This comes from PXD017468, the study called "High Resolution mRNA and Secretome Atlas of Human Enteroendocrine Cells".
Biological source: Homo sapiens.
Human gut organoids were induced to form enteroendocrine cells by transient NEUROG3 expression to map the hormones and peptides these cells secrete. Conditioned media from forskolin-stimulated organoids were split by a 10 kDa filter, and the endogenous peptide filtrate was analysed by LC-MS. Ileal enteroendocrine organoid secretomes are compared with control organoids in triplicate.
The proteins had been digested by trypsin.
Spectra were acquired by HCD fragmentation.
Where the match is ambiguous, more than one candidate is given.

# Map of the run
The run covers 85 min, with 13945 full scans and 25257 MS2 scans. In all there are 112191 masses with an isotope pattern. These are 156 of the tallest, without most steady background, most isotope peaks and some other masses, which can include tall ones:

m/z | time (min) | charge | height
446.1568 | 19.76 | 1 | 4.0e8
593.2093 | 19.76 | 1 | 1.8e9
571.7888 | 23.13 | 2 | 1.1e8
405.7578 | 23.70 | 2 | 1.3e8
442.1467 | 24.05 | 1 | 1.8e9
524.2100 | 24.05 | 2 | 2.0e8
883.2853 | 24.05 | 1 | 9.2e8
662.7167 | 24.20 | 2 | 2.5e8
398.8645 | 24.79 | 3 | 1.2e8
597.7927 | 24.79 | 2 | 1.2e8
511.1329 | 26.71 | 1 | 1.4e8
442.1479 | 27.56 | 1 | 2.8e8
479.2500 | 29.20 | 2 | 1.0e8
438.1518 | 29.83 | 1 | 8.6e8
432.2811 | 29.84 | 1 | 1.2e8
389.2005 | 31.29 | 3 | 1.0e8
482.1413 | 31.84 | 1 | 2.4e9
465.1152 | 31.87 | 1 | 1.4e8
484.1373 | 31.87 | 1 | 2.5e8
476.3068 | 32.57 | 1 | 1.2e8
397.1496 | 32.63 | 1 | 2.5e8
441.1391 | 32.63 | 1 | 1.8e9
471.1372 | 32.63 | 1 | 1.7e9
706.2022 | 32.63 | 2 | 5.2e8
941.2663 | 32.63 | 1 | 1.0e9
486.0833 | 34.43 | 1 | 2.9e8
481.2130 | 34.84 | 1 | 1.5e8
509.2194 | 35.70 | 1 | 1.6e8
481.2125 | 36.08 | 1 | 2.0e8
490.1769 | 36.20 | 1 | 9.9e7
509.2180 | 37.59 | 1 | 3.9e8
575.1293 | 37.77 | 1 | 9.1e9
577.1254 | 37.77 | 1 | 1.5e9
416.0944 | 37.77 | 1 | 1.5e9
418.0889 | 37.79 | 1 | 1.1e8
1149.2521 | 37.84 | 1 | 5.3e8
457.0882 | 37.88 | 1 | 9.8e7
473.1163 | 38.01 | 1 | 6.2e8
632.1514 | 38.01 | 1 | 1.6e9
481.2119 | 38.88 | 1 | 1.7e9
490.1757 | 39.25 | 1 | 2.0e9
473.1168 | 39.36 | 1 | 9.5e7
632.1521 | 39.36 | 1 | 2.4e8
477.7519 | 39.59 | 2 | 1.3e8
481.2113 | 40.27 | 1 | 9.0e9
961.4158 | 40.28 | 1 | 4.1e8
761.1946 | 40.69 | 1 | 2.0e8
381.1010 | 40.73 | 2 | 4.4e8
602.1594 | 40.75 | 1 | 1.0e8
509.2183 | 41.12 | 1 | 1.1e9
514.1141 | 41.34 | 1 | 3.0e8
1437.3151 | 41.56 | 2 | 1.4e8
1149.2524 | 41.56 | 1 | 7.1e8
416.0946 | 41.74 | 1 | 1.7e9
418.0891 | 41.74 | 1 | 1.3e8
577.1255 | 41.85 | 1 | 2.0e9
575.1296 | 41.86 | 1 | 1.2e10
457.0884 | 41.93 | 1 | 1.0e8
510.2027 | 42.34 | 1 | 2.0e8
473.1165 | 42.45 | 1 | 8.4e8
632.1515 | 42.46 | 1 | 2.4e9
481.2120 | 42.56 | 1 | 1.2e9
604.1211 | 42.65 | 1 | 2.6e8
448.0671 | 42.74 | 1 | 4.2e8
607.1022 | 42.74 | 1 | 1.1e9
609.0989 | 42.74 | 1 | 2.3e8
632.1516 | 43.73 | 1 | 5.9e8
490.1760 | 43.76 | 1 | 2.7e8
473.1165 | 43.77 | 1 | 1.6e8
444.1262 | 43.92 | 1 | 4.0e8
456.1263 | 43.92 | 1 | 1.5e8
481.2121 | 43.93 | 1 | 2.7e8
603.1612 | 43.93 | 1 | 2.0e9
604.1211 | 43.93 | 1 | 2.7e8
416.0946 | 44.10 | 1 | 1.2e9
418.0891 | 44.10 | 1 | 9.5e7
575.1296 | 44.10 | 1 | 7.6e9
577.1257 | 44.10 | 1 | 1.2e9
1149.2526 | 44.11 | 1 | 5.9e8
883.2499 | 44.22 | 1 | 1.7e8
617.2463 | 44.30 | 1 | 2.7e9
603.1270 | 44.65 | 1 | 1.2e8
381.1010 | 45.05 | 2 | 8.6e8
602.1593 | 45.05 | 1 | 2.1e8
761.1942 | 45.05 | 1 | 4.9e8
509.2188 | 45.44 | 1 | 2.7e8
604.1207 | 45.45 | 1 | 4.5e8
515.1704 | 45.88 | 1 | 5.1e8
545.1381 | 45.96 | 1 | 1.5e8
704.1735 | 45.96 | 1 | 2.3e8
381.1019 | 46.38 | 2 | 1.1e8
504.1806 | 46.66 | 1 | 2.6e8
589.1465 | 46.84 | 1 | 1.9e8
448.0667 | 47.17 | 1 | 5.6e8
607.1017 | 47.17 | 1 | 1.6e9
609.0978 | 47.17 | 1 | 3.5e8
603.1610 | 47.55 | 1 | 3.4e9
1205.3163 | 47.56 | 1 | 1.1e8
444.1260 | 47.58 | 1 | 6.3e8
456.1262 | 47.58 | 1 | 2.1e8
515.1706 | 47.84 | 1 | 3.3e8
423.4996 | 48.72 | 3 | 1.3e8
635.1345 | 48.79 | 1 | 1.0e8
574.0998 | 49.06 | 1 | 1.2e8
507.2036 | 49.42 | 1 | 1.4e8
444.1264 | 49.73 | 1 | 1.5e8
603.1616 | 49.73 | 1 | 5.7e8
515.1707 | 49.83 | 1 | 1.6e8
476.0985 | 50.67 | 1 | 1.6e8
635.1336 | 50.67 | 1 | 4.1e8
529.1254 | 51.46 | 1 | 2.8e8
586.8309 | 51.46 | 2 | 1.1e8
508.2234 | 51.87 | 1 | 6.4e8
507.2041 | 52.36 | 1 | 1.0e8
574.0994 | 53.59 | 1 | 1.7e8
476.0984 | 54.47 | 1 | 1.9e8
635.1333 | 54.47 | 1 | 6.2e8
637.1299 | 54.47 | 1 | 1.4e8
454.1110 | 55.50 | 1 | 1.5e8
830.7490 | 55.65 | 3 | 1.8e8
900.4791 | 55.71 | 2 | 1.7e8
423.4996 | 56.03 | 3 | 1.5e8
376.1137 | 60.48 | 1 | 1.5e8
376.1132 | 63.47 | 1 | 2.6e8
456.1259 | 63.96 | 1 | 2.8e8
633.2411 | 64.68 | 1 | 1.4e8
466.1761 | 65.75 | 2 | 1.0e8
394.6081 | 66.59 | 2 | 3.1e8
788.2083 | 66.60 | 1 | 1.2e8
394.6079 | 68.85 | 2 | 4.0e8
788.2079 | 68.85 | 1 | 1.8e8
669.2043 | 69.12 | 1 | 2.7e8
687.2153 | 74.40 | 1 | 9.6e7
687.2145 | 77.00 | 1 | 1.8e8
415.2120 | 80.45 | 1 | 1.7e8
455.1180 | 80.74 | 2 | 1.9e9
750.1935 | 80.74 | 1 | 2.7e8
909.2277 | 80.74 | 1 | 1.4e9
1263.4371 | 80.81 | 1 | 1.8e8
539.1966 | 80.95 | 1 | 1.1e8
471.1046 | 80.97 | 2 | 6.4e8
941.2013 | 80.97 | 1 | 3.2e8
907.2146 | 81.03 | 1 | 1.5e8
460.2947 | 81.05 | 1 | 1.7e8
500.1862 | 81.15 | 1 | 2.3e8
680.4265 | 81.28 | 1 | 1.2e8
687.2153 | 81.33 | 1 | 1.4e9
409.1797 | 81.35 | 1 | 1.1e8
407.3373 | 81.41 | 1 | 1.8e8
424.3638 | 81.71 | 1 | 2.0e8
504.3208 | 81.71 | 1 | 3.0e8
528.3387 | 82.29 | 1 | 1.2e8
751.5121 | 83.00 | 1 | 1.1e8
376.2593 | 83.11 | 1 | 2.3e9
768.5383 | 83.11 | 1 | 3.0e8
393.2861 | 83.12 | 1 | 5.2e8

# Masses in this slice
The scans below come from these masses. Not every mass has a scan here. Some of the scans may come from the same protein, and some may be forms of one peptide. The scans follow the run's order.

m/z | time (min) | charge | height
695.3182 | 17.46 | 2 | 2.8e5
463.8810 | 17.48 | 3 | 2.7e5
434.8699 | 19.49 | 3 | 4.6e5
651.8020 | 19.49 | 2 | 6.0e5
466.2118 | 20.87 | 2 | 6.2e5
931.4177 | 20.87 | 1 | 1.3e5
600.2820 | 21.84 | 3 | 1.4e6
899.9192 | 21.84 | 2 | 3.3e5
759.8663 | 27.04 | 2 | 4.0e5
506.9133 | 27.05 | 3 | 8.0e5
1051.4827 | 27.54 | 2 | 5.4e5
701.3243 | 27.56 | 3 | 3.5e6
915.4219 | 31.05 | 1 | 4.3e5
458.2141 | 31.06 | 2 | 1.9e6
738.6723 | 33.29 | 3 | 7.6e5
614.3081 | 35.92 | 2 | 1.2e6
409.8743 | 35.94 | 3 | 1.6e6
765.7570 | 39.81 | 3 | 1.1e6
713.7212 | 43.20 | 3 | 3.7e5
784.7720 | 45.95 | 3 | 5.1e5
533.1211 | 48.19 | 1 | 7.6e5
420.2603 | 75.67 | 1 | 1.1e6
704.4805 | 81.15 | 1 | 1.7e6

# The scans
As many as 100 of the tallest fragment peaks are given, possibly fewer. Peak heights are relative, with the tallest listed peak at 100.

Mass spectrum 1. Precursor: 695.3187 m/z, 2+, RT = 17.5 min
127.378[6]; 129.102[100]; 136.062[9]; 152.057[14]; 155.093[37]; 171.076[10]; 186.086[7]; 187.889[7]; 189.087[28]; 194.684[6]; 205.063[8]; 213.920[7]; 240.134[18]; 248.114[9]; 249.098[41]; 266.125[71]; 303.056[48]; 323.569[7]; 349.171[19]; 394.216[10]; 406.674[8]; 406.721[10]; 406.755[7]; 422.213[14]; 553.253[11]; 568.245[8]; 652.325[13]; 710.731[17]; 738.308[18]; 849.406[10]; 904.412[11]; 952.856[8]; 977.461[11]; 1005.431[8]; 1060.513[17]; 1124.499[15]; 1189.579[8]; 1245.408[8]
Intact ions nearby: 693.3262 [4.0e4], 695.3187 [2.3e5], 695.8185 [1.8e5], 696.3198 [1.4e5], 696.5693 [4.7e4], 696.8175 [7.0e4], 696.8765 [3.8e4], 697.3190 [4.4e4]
Hits:
1. HQGVMVGM[Oxidation]GQKDS (0.85)
Source protein: Actin, cytoplasmic 2 (ACTG1, P63261) (or a close relative)
Fragment matches: 248.114 [b2-H2O] | 249.098 [b2-NH3] | 266.125 [b2] | 349.171 [y3] | 394.216 [a4] | 422.213 [b4] | 553.253 [b5] | 652.325 [b6] | 738.308 [y7] | 849.406 [b9-CH4SO] | 904.412 [y9-CH4SO] | 977.461 [b10-CH4SO] | 1060.513 [y11-CH4SO] | 1124.499 [y11]

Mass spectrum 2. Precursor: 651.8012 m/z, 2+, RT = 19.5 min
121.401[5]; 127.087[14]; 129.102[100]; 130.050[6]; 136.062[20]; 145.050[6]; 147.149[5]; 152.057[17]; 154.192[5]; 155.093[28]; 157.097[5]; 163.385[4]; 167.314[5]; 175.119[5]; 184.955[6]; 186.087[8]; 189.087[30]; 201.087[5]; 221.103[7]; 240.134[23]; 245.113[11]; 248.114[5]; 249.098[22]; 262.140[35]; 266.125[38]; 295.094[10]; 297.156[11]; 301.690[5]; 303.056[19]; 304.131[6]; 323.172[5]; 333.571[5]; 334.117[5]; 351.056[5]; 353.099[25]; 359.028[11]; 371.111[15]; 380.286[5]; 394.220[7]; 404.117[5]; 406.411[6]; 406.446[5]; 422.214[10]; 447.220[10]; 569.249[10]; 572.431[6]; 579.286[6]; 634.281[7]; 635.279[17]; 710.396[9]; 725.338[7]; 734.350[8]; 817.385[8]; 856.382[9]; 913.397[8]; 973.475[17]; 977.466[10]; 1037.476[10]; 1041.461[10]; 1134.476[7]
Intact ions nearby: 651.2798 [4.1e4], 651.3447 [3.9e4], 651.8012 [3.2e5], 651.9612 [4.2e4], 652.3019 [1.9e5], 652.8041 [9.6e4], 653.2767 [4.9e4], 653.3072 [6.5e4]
Relative to scan 1, this peptide measures about 87.04 Da lighter. Recurring here: that scan's b2 and b4. Moved by the same mass: scan 1's y3 to 262.140 (y2 here), y11 to 1037.476 (y10 here).
Hits:
1. HQGVM[Oxidation]VGMGQKD (0.99)
Source protein: Actin, cytoplasmic 2 (ACTG1, P63261) (or a close relative)
Fragment matches: 245.113 [y2-NH3] | 248.114 [b2-H2O] | 249.098 [b2-NH3] | 262.140 [y2] | 266.125 [b2] | 304.131 [internal GVM[Oxidation]] | 394.220 [a4] | 422.214 [b4] | 447.220 [y4] | 569.249 [b5] | 635.279 [y6] | 725.338 [b7] | 734.350 [y7] | 817.385 [y8-CH4SO] | 856.382 [b8] | 913.397 [b9] | 973.475 [y10-CH4SO] | 977.466 [b10-CH4SO] | 1037.476 [y10] | 1041.461 [b10]

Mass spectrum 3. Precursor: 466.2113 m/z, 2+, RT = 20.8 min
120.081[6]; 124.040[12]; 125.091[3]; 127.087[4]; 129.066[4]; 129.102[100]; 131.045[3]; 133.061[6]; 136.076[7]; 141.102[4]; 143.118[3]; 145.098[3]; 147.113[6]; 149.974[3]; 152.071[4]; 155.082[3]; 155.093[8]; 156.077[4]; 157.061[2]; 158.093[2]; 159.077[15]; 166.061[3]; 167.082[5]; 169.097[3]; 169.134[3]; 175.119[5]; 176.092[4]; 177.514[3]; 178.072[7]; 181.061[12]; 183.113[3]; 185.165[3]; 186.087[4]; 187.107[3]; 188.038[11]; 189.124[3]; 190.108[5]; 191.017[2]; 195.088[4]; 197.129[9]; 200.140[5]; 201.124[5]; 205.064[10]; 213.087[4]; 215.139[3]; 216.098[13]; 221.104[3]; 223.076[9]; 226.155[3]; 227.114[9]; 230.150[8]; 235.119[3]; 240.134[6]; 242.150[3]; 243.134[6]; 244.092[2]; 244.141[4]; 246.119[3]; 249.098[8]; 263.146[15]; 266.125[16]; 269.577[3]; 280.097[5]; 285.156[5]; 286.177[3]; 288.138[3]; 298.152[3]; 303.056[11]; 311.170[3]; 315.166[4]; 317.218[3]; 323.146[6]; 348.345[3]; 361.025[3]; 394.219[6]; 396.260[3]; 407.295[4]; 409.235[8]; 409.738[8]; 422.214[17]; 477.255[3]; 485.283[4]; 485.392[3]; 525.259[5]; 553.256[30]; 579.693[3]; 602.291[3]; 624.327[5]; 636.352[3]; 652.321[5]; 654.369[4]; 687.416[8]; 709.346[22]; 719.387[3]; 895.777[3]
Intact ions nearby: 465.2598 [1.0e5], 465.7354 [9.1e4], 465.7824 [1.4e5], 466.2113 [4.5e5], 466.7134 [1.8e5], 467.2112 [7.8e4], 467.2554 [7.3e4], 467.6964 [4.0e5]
Compared with scan 1, this peptide measures about 458.21 Da lighter. Recurring here: scan 1's b2, b4, b5 and b6. Shifted by that mass: scan 1's y7 to 280.097 (y3 here).
Hits:
1. HQGVMVGM[Oxidation]G (0.99)
Source protein: Actin, cytoplasmic 2 (ACTG1, P63261) (or a close relative)
Fragment matches: 159.077 [y2-CH4SO] | 205.064 [y2-H2O] | 216.098 [y3-CH4SO] | 223.076 [y2] | 249.098 [b2-NH3] | 266.125 [b2] | 280.097 [y3] | 315.166 [y4-CH4SO] | 323.146 [b3] | 394.219 [a4] | 422.214 [b4] | 525.259 [a5] | 553.256 [b5] | 624.327 [a6] | 652.321 [b6] | 709.346 [b7]

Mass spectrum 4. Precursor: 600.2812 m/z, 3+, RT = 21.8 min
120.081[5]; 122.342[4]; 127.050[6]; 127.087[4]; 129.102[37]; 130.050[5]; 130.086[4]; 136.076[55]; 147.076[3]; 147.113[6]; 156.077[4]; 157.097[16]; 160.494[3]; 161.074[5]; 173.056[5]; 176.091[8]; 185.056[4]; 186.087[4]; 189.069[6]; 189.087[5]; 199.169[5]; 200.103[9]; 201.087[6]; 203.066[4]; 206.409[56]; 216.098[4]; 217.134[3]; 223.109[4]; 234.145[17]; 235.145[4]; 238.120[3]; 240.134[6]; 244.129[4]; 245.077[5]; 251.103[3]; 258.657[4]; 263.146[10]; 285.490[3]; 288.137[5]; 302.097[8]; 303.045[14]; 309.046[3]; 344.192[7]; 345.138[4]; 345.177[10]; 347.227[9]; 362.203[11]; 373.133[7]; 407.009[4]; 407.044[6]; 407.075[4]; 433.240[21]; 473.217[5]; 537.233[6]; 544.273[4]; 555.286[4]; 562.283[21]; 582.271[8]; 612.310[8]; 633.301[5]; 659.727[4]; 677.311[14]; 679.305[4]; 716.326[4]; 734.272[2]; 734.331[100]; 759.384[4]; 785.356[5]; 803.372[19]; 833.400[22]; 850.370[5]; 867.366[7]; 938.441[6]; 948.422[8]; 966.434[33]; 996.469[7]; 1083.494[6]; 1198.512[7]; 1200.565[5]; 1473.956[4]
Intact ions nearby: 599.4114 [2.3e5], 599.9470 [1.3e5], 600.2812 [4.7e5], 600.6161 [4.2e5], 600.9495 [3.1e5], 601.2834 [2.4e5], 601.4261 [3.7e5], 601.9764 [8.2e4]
Hits:
1. VGMGQKDSYVGDEAQSK (0.99)
Source protein: Actin, cytoplasmic 2 (ACTG1, P63261) (or a close relative)
Fragment matches: 129.102 [a2] | 130.086 [y1-NH3] | 136.076 [immonium Y] | 147.113 [y1] | 157.097 [b2] | 161.074 [internal GM-CO] | 173.056 [internal GD] | 185.056 [internal DS-H2O] | 186.087 [internal GQ] | 189.069 [internal GM] | 200.103 [internal AQ] | 201.087 [internal EA] | 203.066 [internal DS] | 216.098 [internal QS] | 223.109 [internal SY-CO] | 234.145 [y2] | 244.129 [internal KD] | 245.077 [internal DE] | 251.103 [internal SY] | 288.137 [b3] | 302.097 [internal GDE] | 344.192 [y3-H2O] | 345.177 [y3-NH3] | 362.203 [y3] | 373.133 [internal GDEA] | 433.240 [y4] | 473.217 [b5] | 544.273 [y5-H2O] | 562.283 [y5] | 677.311 [y6] | 734.331 [y7] | 785.356 [b8-H2O] | 803.372 [b8] | 833.400 [y8] | 938.441 [a9] | 948.422 [b9-H2O] | 966.434 [b9] | 996.469 [y9] | 1083.494 [y10] | 1198.512 [y11]

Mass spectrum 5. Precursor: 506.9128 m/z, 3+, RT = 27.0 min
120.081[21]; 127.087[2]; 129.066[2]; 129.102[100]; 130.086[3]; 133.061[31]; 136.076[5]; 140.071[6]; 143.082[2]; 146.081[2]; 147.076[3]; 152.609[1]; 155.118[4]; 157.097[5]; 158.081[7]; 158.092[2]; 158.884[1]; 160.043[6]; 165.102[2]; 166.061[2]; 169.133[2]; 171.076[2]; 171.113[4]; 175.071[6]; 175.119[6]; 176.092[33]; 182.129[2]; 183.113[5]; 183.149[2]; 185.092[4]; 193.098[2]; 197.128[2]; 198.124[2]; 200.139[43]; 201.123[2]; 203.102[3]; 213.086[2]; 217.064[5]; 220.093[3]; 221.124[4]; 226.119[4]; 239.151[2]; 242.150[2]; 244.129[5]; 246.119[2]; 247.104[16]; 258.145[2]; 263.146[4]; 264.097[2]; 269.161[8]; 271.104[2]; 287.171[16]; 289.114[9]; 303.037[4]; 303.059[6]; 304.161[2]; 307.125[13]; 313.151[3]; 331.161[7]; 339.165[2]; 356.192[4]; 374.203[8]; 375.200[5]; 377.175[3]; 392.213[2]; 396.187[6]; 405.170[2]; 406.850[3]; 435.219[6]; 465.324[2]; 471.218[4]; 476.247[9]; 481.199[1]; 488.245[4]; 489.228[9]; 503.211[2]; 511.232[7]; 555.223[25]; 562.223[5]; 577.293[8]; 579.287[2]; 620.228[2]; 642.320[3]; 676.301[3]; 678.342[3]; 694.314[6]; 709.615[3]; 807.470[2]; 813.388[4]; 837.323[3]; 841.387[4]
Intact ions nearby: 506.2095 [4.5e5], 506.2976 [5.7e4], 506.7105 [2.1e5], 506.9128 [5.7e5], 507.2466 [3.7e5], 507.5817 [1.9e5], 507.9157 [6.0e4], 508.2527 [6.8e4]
Hits:
1. TERGYSFTTTAER (0.90)
Source protein: Actin, cytoplasmic 2 (ACTG1, P63261) (or a close relative)
Fragment matches: 120.081 [immonium F] | 136.076 [immonium Y] | 158.092 [y1-NH3] | 175.119 [y1] | 203.102 [a2] | 213.086 [b2-H2O] | 304.161 [y2] | 331.161 [y6-NH3^2] | 375.200 [y3] | 476.247 [y4] | 577.293 [y5] | 676.301 [b6-H2O] | 678.342 [y6] | 694.314 [b6] | 813.388 [a7] | 841.387 [b7]

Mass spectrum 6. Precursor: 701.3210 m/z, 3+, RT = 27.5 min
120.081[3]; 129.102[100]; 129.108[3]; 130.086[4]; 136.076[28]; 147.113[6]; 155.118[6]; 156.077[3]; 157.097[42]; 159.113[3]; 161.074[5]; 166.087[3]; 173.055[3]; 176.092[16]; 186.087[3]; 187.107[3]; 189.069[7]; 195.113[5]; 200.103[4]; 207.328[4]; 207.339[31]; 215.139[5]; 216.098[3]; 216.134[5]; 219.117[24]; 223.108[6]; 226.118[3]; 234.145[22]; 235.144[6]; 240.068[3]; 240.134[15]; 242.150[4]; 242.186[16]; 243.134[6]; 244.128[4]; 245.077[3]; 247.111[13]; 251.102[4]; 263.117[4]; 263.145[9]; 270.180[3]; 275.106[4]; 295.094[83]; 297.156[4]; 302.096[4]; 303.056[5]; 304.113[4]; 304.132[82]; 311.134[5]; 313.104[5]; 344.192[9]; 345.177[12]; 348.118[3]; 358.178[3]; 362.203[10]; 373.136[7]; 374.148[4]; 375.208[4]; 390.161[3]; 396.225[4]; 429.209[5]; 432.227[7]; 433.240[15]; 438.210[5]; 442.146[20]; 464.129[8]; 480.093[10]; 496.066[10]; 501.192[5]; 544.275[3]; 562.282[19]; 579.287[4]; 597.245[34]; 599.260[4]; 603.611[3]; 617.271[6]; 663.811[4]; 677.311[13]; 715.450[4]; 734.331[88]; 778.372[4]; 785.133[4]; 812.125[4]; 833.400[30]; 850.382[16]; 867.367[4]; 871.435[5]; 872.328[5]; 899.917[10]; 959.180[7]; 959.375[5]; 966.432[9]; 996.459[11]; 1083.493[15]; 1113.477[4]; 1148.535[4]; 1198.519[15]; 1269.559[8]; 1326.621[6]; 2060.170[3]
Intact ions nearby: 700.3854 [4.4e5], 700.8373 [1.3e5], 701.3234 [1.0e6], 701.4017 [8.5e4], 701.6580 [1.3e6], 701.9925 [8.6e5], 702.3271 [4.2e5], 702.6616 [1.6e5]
Relative to scan 4, this peptide measures about 303.12 Da heavier. The peaks in common include scan 4's y4, y5, y6, y7, y8, y9, y10 and y11. Shifted by that mass: that scan's b9 to 1269.559 (b12 here).
Hits:
1. GVM[Oxidation]VGMGQKDSYVGDEAQSK (0.99)
Source protein: Actin, cytoplasmic 2 (ACTG1, P63261) (or a close relative)
Fragment matches: 129.102 [a2] | 130.086 [y1-NH3] | 136.076 [immonium Y] | 147.113 [y1] | 157.097 [b2] | 161.074 [internal GM-CO] | 173.055 [internal GD] | 186.087 [internal GQ] | 189.069 [internal GM] | 200.103 [internal AQ] | 216.098 [internal QS] | 216.134 [y2-H2O] | 219.117 [internal VM[Oxidation]-CO] | 223.108 [internal SY-CO] | 234.145 [y2] | 240.134 [b3-CH4SO] | 244.128 [internal KD] | 245.077 [internal DE] | 247.111 [internal VM[Oxidation]] | 251.102 [internal SY] | 302.096 [internal GDE] | 304.132 [b3] | 344.192 [y3-H2O] | 345.177 [y3-NH3] | 362.203 [y3] | 373.136 [internal GDEA] | 374.148 [internal GMGQ] | 396.225 [b5-CH4SO] | 429.209 [internal GQKD] | 433.240 [y4] | 544.275 [y5-H2O] | 562.282 [y5] | 663.811 [y12^2] | 677.311 [y6] | 734.331 [y7] | 833.400 [y8] | 850.382 [y16^2] | 899.917 [y17^2] | 996.459 [y9] | 1083.493 [y10] | 1198.519 [y11] | 1269.559 [b12] | 1326.621 [y12]

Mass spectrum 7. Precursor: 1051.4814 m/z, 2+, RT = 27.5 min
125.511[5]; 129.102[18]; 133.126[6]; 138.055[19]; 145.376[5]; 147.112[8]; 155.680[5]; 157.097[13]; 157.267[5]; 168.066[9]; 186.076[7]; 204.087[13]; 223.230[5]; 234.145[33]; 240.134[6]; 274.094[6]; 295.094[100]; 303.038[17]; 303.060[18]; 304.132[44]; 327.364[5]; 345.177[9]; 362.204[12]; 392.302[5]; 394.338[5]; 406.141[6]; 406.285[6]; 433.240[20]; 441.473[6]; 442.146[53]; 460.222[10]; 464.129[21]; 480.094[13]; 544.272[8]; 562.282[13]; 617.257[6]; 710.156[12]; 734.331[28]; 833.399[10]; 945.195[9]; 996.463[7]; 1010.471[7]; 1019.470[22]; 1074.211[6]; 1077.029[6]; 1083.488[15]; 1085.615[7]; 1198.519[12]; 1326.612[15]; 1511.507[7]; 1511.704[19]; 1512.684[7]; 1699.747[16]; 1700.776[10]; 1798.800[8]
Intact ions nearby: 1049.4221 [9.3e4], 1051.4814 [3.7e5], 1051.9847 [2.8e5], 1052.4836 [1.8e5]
The same neutral mass as scan 6, in a different charge state and at about the same time. The peaks in common include scan 6's y4, y5, y7, y8, y9, y10, y11 and y12.
Hits:
1. GVM[Oxidation]VGMGQKDSYVGDEAQSK (0.99)
Source protein: Actin, cytoplasmic 2 (ACTG1, P63261) (or a close relative)
Fragment matches: 129.102 [a2] | 147.112 [y1] | 157.097 [b2] | 234.145 [y2] | 240.134 [b3-CH4SO] | 304.132 [b3] | 345.177 [y3-NH3] | 362.204 [y3] | 433.240 [y4] | 460.222 [b5] | 544.272 [y5-H2O] | 562.282 [y5] | 734.331 [y7] | 833.399 [y8] | 996.463 [y9] | 1019.470 [b10] | 1083.488 [y10] | 1198.519 [y11] | 1326.612 [y12] | 1511.704 [y14] | 1699.747 [y16]

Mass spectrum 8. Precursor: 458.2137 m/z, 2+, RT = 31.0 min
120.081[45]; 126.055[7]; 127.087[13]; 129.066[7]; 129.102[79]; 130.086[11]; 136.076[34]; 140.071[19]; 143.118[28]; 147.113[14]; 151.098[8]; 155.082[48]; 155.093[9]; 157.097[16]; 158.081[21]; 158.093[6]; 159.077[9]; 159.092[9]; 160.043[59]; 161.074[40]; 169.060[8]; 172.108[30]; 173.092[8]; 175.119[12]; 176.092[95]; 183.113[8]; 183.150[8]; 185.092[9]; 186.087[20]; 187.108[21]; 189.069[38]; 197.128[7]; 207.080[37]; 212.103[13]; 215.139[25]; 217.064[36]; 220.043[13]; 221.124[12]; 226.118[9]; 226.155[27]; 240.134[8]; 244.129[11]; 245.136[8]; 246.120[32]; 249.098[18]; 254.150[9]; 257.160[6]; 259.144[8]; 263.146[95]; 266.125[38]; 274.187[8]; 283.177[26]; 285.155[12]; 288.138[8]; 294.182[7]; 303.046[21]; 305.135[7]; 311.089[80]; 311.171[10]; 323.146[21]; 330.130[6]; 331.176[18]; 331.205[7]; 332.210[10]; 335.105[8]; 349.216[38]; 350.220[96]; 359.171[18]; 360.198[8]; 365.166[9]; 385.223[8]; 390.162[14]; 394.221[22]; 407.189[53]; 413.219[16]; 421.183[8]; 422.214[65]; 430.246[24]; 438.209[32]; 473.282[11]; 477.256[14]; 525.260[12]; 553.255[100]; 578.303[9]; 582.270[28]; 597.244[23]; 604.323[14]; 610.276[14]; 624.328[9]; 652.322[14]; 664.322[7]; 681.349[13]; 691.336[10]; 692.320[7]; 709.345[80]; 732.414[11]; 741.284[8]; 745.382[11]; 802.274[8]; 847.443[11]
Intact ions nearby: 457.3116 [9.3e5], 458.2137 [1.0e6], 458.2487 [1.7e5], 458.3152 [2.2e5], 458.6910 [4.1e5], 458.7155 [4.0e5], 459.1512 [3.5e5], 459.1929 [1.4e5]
Relative to scan 3, the neutral mass is about 16.00 Da lighter. Shared peaks include that scan's b2, b3, b4, b5, b6 and b7. Moved by the same mass: that scan's y2 to 207.080.
Hits:
1. HQGVMVGMG (0.99)
Source protein: Actin, cytoplasmic 2 (ACTG1, P63261) (or a close relative)
Fragment matches: 189.069 [y2-H2O] | 207.080 [y2] | 249.098 [b2-NH3] | 266.125 [b2] | 305.135 [b3-H2O] | 323.146 [b3] | 394.221 [a4] | 422.214 [b4] | 525.260 [a5] | 553.255 [b5] | 624.328 [a6] | 652.322 [b6] | 681.349 [a7] | 691.336 [b7-H2O] | 692.320 [b7-NH3] | 709.345 [b7]

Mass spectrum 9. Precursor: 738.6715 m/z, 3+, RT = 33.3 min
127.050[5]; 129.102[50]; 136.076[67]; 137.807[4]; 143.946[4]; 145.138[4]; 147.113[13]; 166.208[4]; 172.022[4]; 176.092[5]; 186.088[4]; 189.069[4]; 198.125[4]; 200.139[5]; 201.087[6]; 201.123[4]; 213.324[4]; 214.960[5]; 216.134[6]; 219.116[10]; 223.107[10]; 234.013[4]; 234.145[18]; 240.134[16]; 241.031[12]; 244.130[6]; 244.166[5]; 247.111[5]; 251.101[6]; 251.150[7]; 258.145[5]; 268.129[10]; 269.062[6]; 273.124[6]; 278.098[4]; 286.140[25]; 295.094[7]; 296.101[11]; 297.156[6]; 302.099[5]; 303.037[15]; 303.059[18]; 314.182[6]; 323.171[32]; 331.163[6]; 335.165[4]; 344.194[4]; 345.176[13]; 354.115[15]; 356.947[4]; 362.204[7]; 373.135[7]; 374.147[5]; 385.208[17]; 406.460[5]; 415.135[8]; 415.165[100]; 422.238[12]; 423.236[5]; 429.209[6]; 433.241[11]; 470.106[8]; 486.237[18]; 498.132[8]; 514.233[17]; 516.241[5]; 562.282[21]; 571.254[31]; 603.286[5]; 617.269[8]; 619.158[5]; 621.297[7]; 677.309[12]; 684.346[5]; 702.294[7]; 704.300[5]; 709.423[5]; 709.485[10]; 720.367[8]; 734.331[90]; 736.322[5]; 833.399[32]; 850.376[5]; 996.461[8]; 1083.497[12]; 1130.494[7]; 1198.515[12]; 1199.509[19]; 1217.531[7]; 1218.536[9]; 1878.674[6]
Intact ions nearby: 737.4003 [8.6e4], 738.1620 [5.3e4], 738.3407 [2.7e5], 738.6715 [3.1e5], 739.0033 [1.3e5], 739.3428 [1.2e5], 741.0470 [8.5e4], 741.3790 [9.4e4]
Against scan 4, the neutral mass is about 415.17 Da heavier. Shared peaks include that scan's y4, y5, y6, y7, y8, y9, y10 and y11.
Hits:
1. QGVMVGMGQKDSYVGDEAQSK (0.90)
Source protein: Actin, cytoplasmic 2 (ACTG1, P63261) (or a close relative)
Fragment matches: 129.102 [y1-H2O] | 136.076 [immonium Y] | 147.113 [y1] | 186.088 [b2] | 216.134 [y2-H2O] | 234.145 [y2] | 268.129 [b3-NH3] | 302.099 [internal GDE] | 314.182 [internal GQK] | 331.163 [internal KDS] | 344.194 [y3-H2O] | 345.176 [y3-NH3] | 362.204 [y3] | 373.135 [internal GDEA] | 374.147 [internal GMGQ] | 429.209 [internal GQKD] | 433.241 [y4] | 562.282 [y5] | 677.309 [y6] | 734.331 [y7] | 833.399 [y8] | 850.376 [y16^2] | 996.461 [y9] | 1083.497 [y10] | 1198.515 [y11]

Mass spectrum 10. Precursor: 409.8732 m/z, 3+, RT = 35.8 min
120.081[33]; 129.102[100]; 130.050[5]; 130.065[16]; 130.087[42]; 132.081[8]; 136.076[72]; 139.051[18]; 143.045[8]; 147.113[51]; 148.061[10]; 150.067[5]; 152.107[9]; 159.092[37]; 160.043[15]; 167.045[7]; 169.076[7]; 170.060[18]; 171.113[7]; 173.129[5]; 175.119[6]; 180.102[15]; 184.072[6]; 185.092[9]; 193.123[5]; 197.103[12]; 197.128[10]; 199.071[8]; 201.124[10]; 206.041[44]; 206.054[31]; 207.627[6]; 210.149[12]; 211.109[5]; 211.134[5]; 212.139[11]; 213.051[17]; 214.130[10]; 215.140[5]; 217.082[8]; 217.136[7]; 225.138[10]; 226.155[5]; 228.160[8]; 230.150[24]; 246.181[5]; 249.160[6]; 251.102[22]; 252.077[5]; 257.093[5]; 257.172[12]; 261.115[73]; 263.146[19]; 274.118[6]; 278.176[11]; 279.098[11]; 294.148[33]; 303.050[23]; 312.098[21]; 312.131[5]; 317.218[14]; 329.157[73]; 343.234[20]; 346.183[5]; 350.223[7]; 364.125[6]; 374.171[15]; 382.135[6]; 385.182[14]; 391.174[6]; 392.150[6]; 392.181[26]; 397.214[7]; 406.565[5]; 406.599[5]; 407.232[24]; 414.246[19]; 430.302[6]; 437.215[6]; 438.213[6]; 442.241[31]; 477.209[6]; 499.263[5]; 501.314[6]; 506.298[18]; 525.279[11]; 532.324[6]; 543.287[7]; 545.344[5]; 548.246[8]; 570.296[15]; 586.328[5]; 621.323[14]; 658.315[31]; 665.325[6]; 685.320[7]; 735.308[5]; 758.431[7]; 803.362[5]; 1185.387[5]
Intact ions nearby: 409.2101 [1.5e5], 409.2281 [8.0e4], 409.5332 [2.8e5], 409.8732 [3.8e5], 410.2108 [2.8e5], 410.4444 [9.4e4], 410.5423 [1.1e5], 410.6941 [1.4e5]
Hits:
1. GRDLTDYLM[Oxidation]K (0.99)
Source protein: Actin, cytoplasmic 2 (ACTG1, P63261) (or a close relative)
Fragment matches: 129.102 [y1-H2O] | 130.087 [y1-NH3] | 136.076 [immonium Y] | 147.113 [y1] | 197.103 [b2-NH3] | 214.130 [b2] | 230.150 [y2-CH4SO] | 263.146 [b5-H2O^2] | 294.148 [y2] | 312.131 [b3-NH3] | 329.157 [b3] | 343.234 [y3-CH4SO] | 392.181 [internal DYL] | 407.232 [y3] | 414.246 [a4] | 442.241 [b4] | 506.298 [y4-CH4SO] | 525.279 [b5-H2O] | 543.287 [b5] | 570.296 [y4] | 621.323 [y5-CH4SO] | 658.315 [b6] | 685.320 [y5] | 803.362 [b7-H2O]

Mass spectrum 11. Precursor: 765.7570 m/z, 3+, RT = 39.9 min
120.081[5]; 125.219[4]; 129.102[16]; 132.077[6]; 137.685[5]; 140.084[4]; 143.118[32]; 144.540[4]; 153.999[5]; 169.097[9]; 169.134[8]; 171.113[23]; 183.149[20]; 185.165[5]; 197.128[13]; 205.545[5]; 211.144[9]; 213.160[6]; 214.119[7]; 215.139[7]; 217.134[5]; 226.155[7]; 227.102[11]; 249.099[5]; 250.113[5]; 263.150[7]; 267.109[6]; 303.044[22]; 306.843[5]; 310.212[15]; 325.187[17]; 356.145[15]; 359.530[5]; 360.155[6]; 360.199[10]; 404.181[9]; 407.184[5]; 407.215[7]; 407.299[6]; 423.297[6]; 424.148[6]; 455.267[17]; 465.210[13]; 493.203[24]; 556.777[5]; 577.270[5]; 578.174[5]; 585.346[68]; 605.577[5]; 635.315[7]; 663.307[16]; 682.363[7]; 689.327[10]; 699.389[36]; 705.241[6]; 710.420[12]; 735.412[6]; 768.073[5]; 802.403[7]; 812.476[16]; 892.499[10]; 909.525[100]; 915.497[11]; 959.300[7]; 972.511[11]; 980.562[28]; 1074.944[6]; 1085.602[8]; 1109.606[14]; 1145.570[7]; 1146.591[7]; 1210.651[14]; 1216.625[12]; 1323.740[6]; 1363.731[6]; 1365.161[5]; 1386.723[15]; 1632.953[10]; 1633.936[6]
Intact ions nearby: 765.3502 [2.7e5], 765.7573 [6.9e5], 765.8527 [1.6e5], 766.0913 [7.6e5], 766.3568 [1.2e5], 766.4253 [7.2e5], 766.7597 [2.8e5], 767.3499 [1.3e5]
Hits:
1. VAPEEHPVLLTEAPLNPKANR (0.99)
Source protein: Actin, cytoplasmic 2 (ACTG1, P63261) (or a close relative)
Fragment matches: 143.118 [a2] | 169.097 [internal AP] | 169.134 [internal PV-CO] | 171.113 [b2] | 183.149 [internal PL-CO] | 185.165 [internal VL-CO] | 197.128 [internal PV] | 211.144 [internal PL] | 213.160 [internal VL] | 215.139 [internal LT] | 226.155 [internal PK] | 227.102 [internal PE] | 249.099 [internal EH-H2O] | 267.109 [internal EH] | 310.212 [internal PVL] | 325.187 [internal PLN] | 356.145 [internal PEE] | 360.199 [y3] | 423.297 [internal PVLL] | 455.267 [y8^2] | 493.203 [internal PEEH] | 585.346 [y5] | 635.315 [a6] | 663.307 [b6] | 682.363 [y6-NH3] | 689.327 [internal PEEHPV] | 699.389 [y6] | 812.476 [y7] | 892.499 [y8-NH3] | 909.525 [y8] | 972.511 [b9] | 980.562 [y9] | 1085.602 [b10] | 1109.606 [y10] | 1210.651 [y11] | 1323.740 [y12] | 1386.723 [b13] | 1632.953 [y15]

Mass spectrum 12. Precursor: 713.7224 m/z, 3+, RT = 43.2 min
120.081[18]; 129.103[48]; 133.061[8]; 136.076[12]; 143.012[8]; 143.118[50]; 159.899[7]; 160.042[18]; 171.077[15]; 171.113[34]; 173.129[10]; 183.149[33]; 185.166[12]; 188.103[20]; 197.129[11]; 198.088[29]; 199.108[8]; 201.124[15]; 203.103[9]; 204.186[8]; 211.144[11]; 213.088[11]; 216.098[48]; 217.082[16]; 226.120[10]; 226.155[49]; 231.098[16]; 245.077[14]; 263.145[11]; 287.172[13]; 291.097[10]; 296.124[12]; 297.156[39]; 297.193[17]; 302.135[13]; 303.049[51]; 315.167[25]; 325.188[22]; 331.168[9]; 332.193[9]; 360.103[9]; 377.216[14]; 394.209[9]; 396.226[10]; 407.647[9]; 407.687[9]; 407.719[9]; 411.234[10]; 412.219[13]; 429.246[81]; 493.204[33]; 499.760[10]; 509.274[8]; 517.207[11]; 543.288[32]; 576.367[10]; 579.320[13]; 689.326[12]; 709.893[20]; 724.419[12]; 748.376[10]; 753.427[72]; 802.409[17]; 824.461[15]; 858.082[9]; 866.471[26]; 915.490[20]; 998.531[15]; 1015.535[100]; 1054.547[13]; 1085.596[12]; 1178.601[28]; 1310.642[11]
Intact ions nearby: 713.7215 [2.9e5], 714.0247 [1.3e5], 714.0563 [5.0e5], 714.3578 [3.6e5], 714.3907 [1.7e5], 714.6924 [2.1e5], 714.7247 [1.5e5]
Relative to scan 11, the neutral mass is about 156.10 Da lighter. The peaks in common include scan 11's b2 and b10. Moved by the same mass, divided by the ion's charge: that scan's y5 to 429.246 (y4 here), y6 to 543.288 (y5 here), y8 to 753.427 (y7 here), y8^2 to 377.216 (y7^2 here), y9 to 824.461 (y8 here).
Hits:
1. VAPEEHPVLLTEAPLNPKAN (0.90)
Source protein: Actin, cytoplasmic 2 (ACTG1, P63261) (or a close relative)
Fragment matches: 133.061 [y1] | 143.118 [a2] | 171.113 [b2] | 297.193 [internal PKA] | 302.135 [internal TEA] | 315.167 [y3-NH3] | 325.188 [internal PLN] | 332.193 [y3] | 377.216 [y7^2] | 396.226 [internal APLN] | 411.234 [y4-H2O] | 412.219 [y4-NH3] | 429.246 [y4] | 493.204 [internal PEEH] | 543.288 [y5] | 689.326 [internal PEEHPV] | 753.427 [y7] | 824.461 [y8] | 1054.547 [y10] | 1085.596 [b10]

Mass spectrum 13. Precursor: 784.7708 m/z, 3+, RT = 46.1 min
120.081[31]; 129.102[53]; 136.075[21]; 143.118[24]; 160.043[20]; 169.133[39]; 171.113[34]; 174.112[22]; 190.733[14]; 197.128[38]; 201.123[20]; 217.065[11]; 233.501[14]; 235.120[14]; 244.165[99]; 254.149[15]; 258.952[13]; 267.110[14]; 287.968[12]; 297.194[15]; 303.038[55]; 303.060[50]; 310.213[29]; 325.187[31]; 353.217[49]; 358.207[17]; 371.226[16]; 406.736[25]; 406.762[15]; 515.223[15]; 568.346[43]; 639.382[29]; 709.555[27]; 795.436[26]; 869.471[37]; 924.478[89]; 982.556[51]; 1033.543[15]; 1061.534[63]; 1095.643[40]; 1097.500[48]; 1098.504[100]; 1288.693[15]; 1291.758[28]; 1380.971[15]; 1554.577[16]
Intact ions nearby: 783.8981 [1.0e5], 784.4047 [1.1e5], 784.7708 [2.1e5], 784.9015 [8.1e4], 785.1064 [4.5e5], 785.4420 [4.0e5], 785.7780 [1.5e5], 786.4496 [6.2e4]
Hits:
1. ELRVAPEEHPVLLTEAPLNPK (0.99)
Source protein: Actin, cytoplasmic 2 (ACTG1, P63261) (or a close relative)
Fragment matches: 129.102 [y1-H2O] | 244.165 [y2] | 310.213 [internal PVL] | 325.187 [b6-NH3^2] | 358.207 [y3] | 568.346 [y5] | 639.382 [y6] | 795.436 [b7] | 869.471 [y8] | 924.478 [b8] | 982.556 [y9] | 1033.543 [a9] | 1061.534 [b9] | 1095.643 [y10] | 1291.758 [y12]

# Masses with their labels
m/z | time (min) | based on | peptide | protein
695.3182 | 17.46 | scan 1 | HQGVMVGM[Oxidation]GQKDS | ACTG1 (or a close relative)
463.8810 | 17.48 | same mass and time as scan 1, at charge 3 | HQGVMVGM[Oxidation]GQKDS | ACTG1 (or a close relative)
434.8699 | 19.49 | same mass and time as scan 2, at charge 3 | HQGVM[Oxidation]VGMGQKD | ACTG1 (or a close relative)
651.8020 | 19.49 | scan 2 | HQGVM[Oxidation]VGMGQKD | ACTG1 (or a close relative)
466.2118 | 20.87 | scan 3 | HQGVMVGM[Oxidation]G | ACTG1 (or a close relative)
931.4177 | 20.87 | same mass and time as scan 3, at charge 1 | HQGVMVGM[Oxidation]G | ACTG1 (or a close relative)
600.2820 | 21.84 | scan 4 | VGMGQKDSYVGDEAQSK | ACTG1 (or a close relative)
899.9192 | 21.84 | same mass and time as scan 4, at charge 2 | VGMGQKDSYVGDEAQSK | ACTG1 (or a close relative)
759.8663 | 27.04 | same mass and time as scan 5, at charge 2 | TERGYSFTTTAER | ACTG1 (or a close relative)
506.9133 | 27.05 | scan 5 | TERGYSFTTTAER | ACTG1 (or a close relative)
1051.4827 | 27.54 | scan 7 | GVM[Oxidation]VGMGQKDSYVGDEAQSK | ACTG1 (or a close relative)
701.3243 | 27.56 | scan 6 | GVM[Oxidation]VGMGQKDSYVGDEAQSK | ACTG1 (or a close relative)
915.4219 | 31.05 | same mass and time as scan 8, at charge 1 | HQGVMVGMG | ACTG1 (or a close relative)
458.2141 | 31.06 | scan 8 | HQGVMVGMG | ACTG1 (or a close relative)
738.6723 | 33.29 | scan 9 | QGVMVGMGQKDSYVGDEAQSK | ACTG1 (or a close relative)
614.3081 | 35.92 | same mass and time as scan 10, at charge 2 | GRDLTDYLM[Oxidation]K | ACTG1 (or a close relative)
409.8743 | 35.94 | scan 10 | GRDLTDYLM[Oxidation]K | ACTG1 (or a close relative)
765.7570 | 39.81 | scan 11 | VAPEEHPVLLTEAPLNPKANR | ACTG1 (or a close relative)
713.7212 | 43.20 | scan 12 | VAPEEHPVLLTEAPLNPKAN | ACTG1 (or a close relative)
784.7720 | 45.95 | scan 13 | ELRVAPEEHPVLLTEAPLNPK | ACTG1 (or a close relative)
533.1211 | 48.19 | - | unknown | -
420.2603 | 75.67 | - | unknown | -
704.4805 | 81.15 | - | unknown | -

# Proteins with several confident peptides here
- Scans 1, 2, 3, 4, 5, 6, 7, 8, 9, 10, 11, 12 and 13: 11 peptides of Actin, cytoplasmic 2 (ACTG1, P63261). These scans cover residues 40-61, 93-116, 182-191 and 194-206 of its 375 residues. Each could also come from a close relative.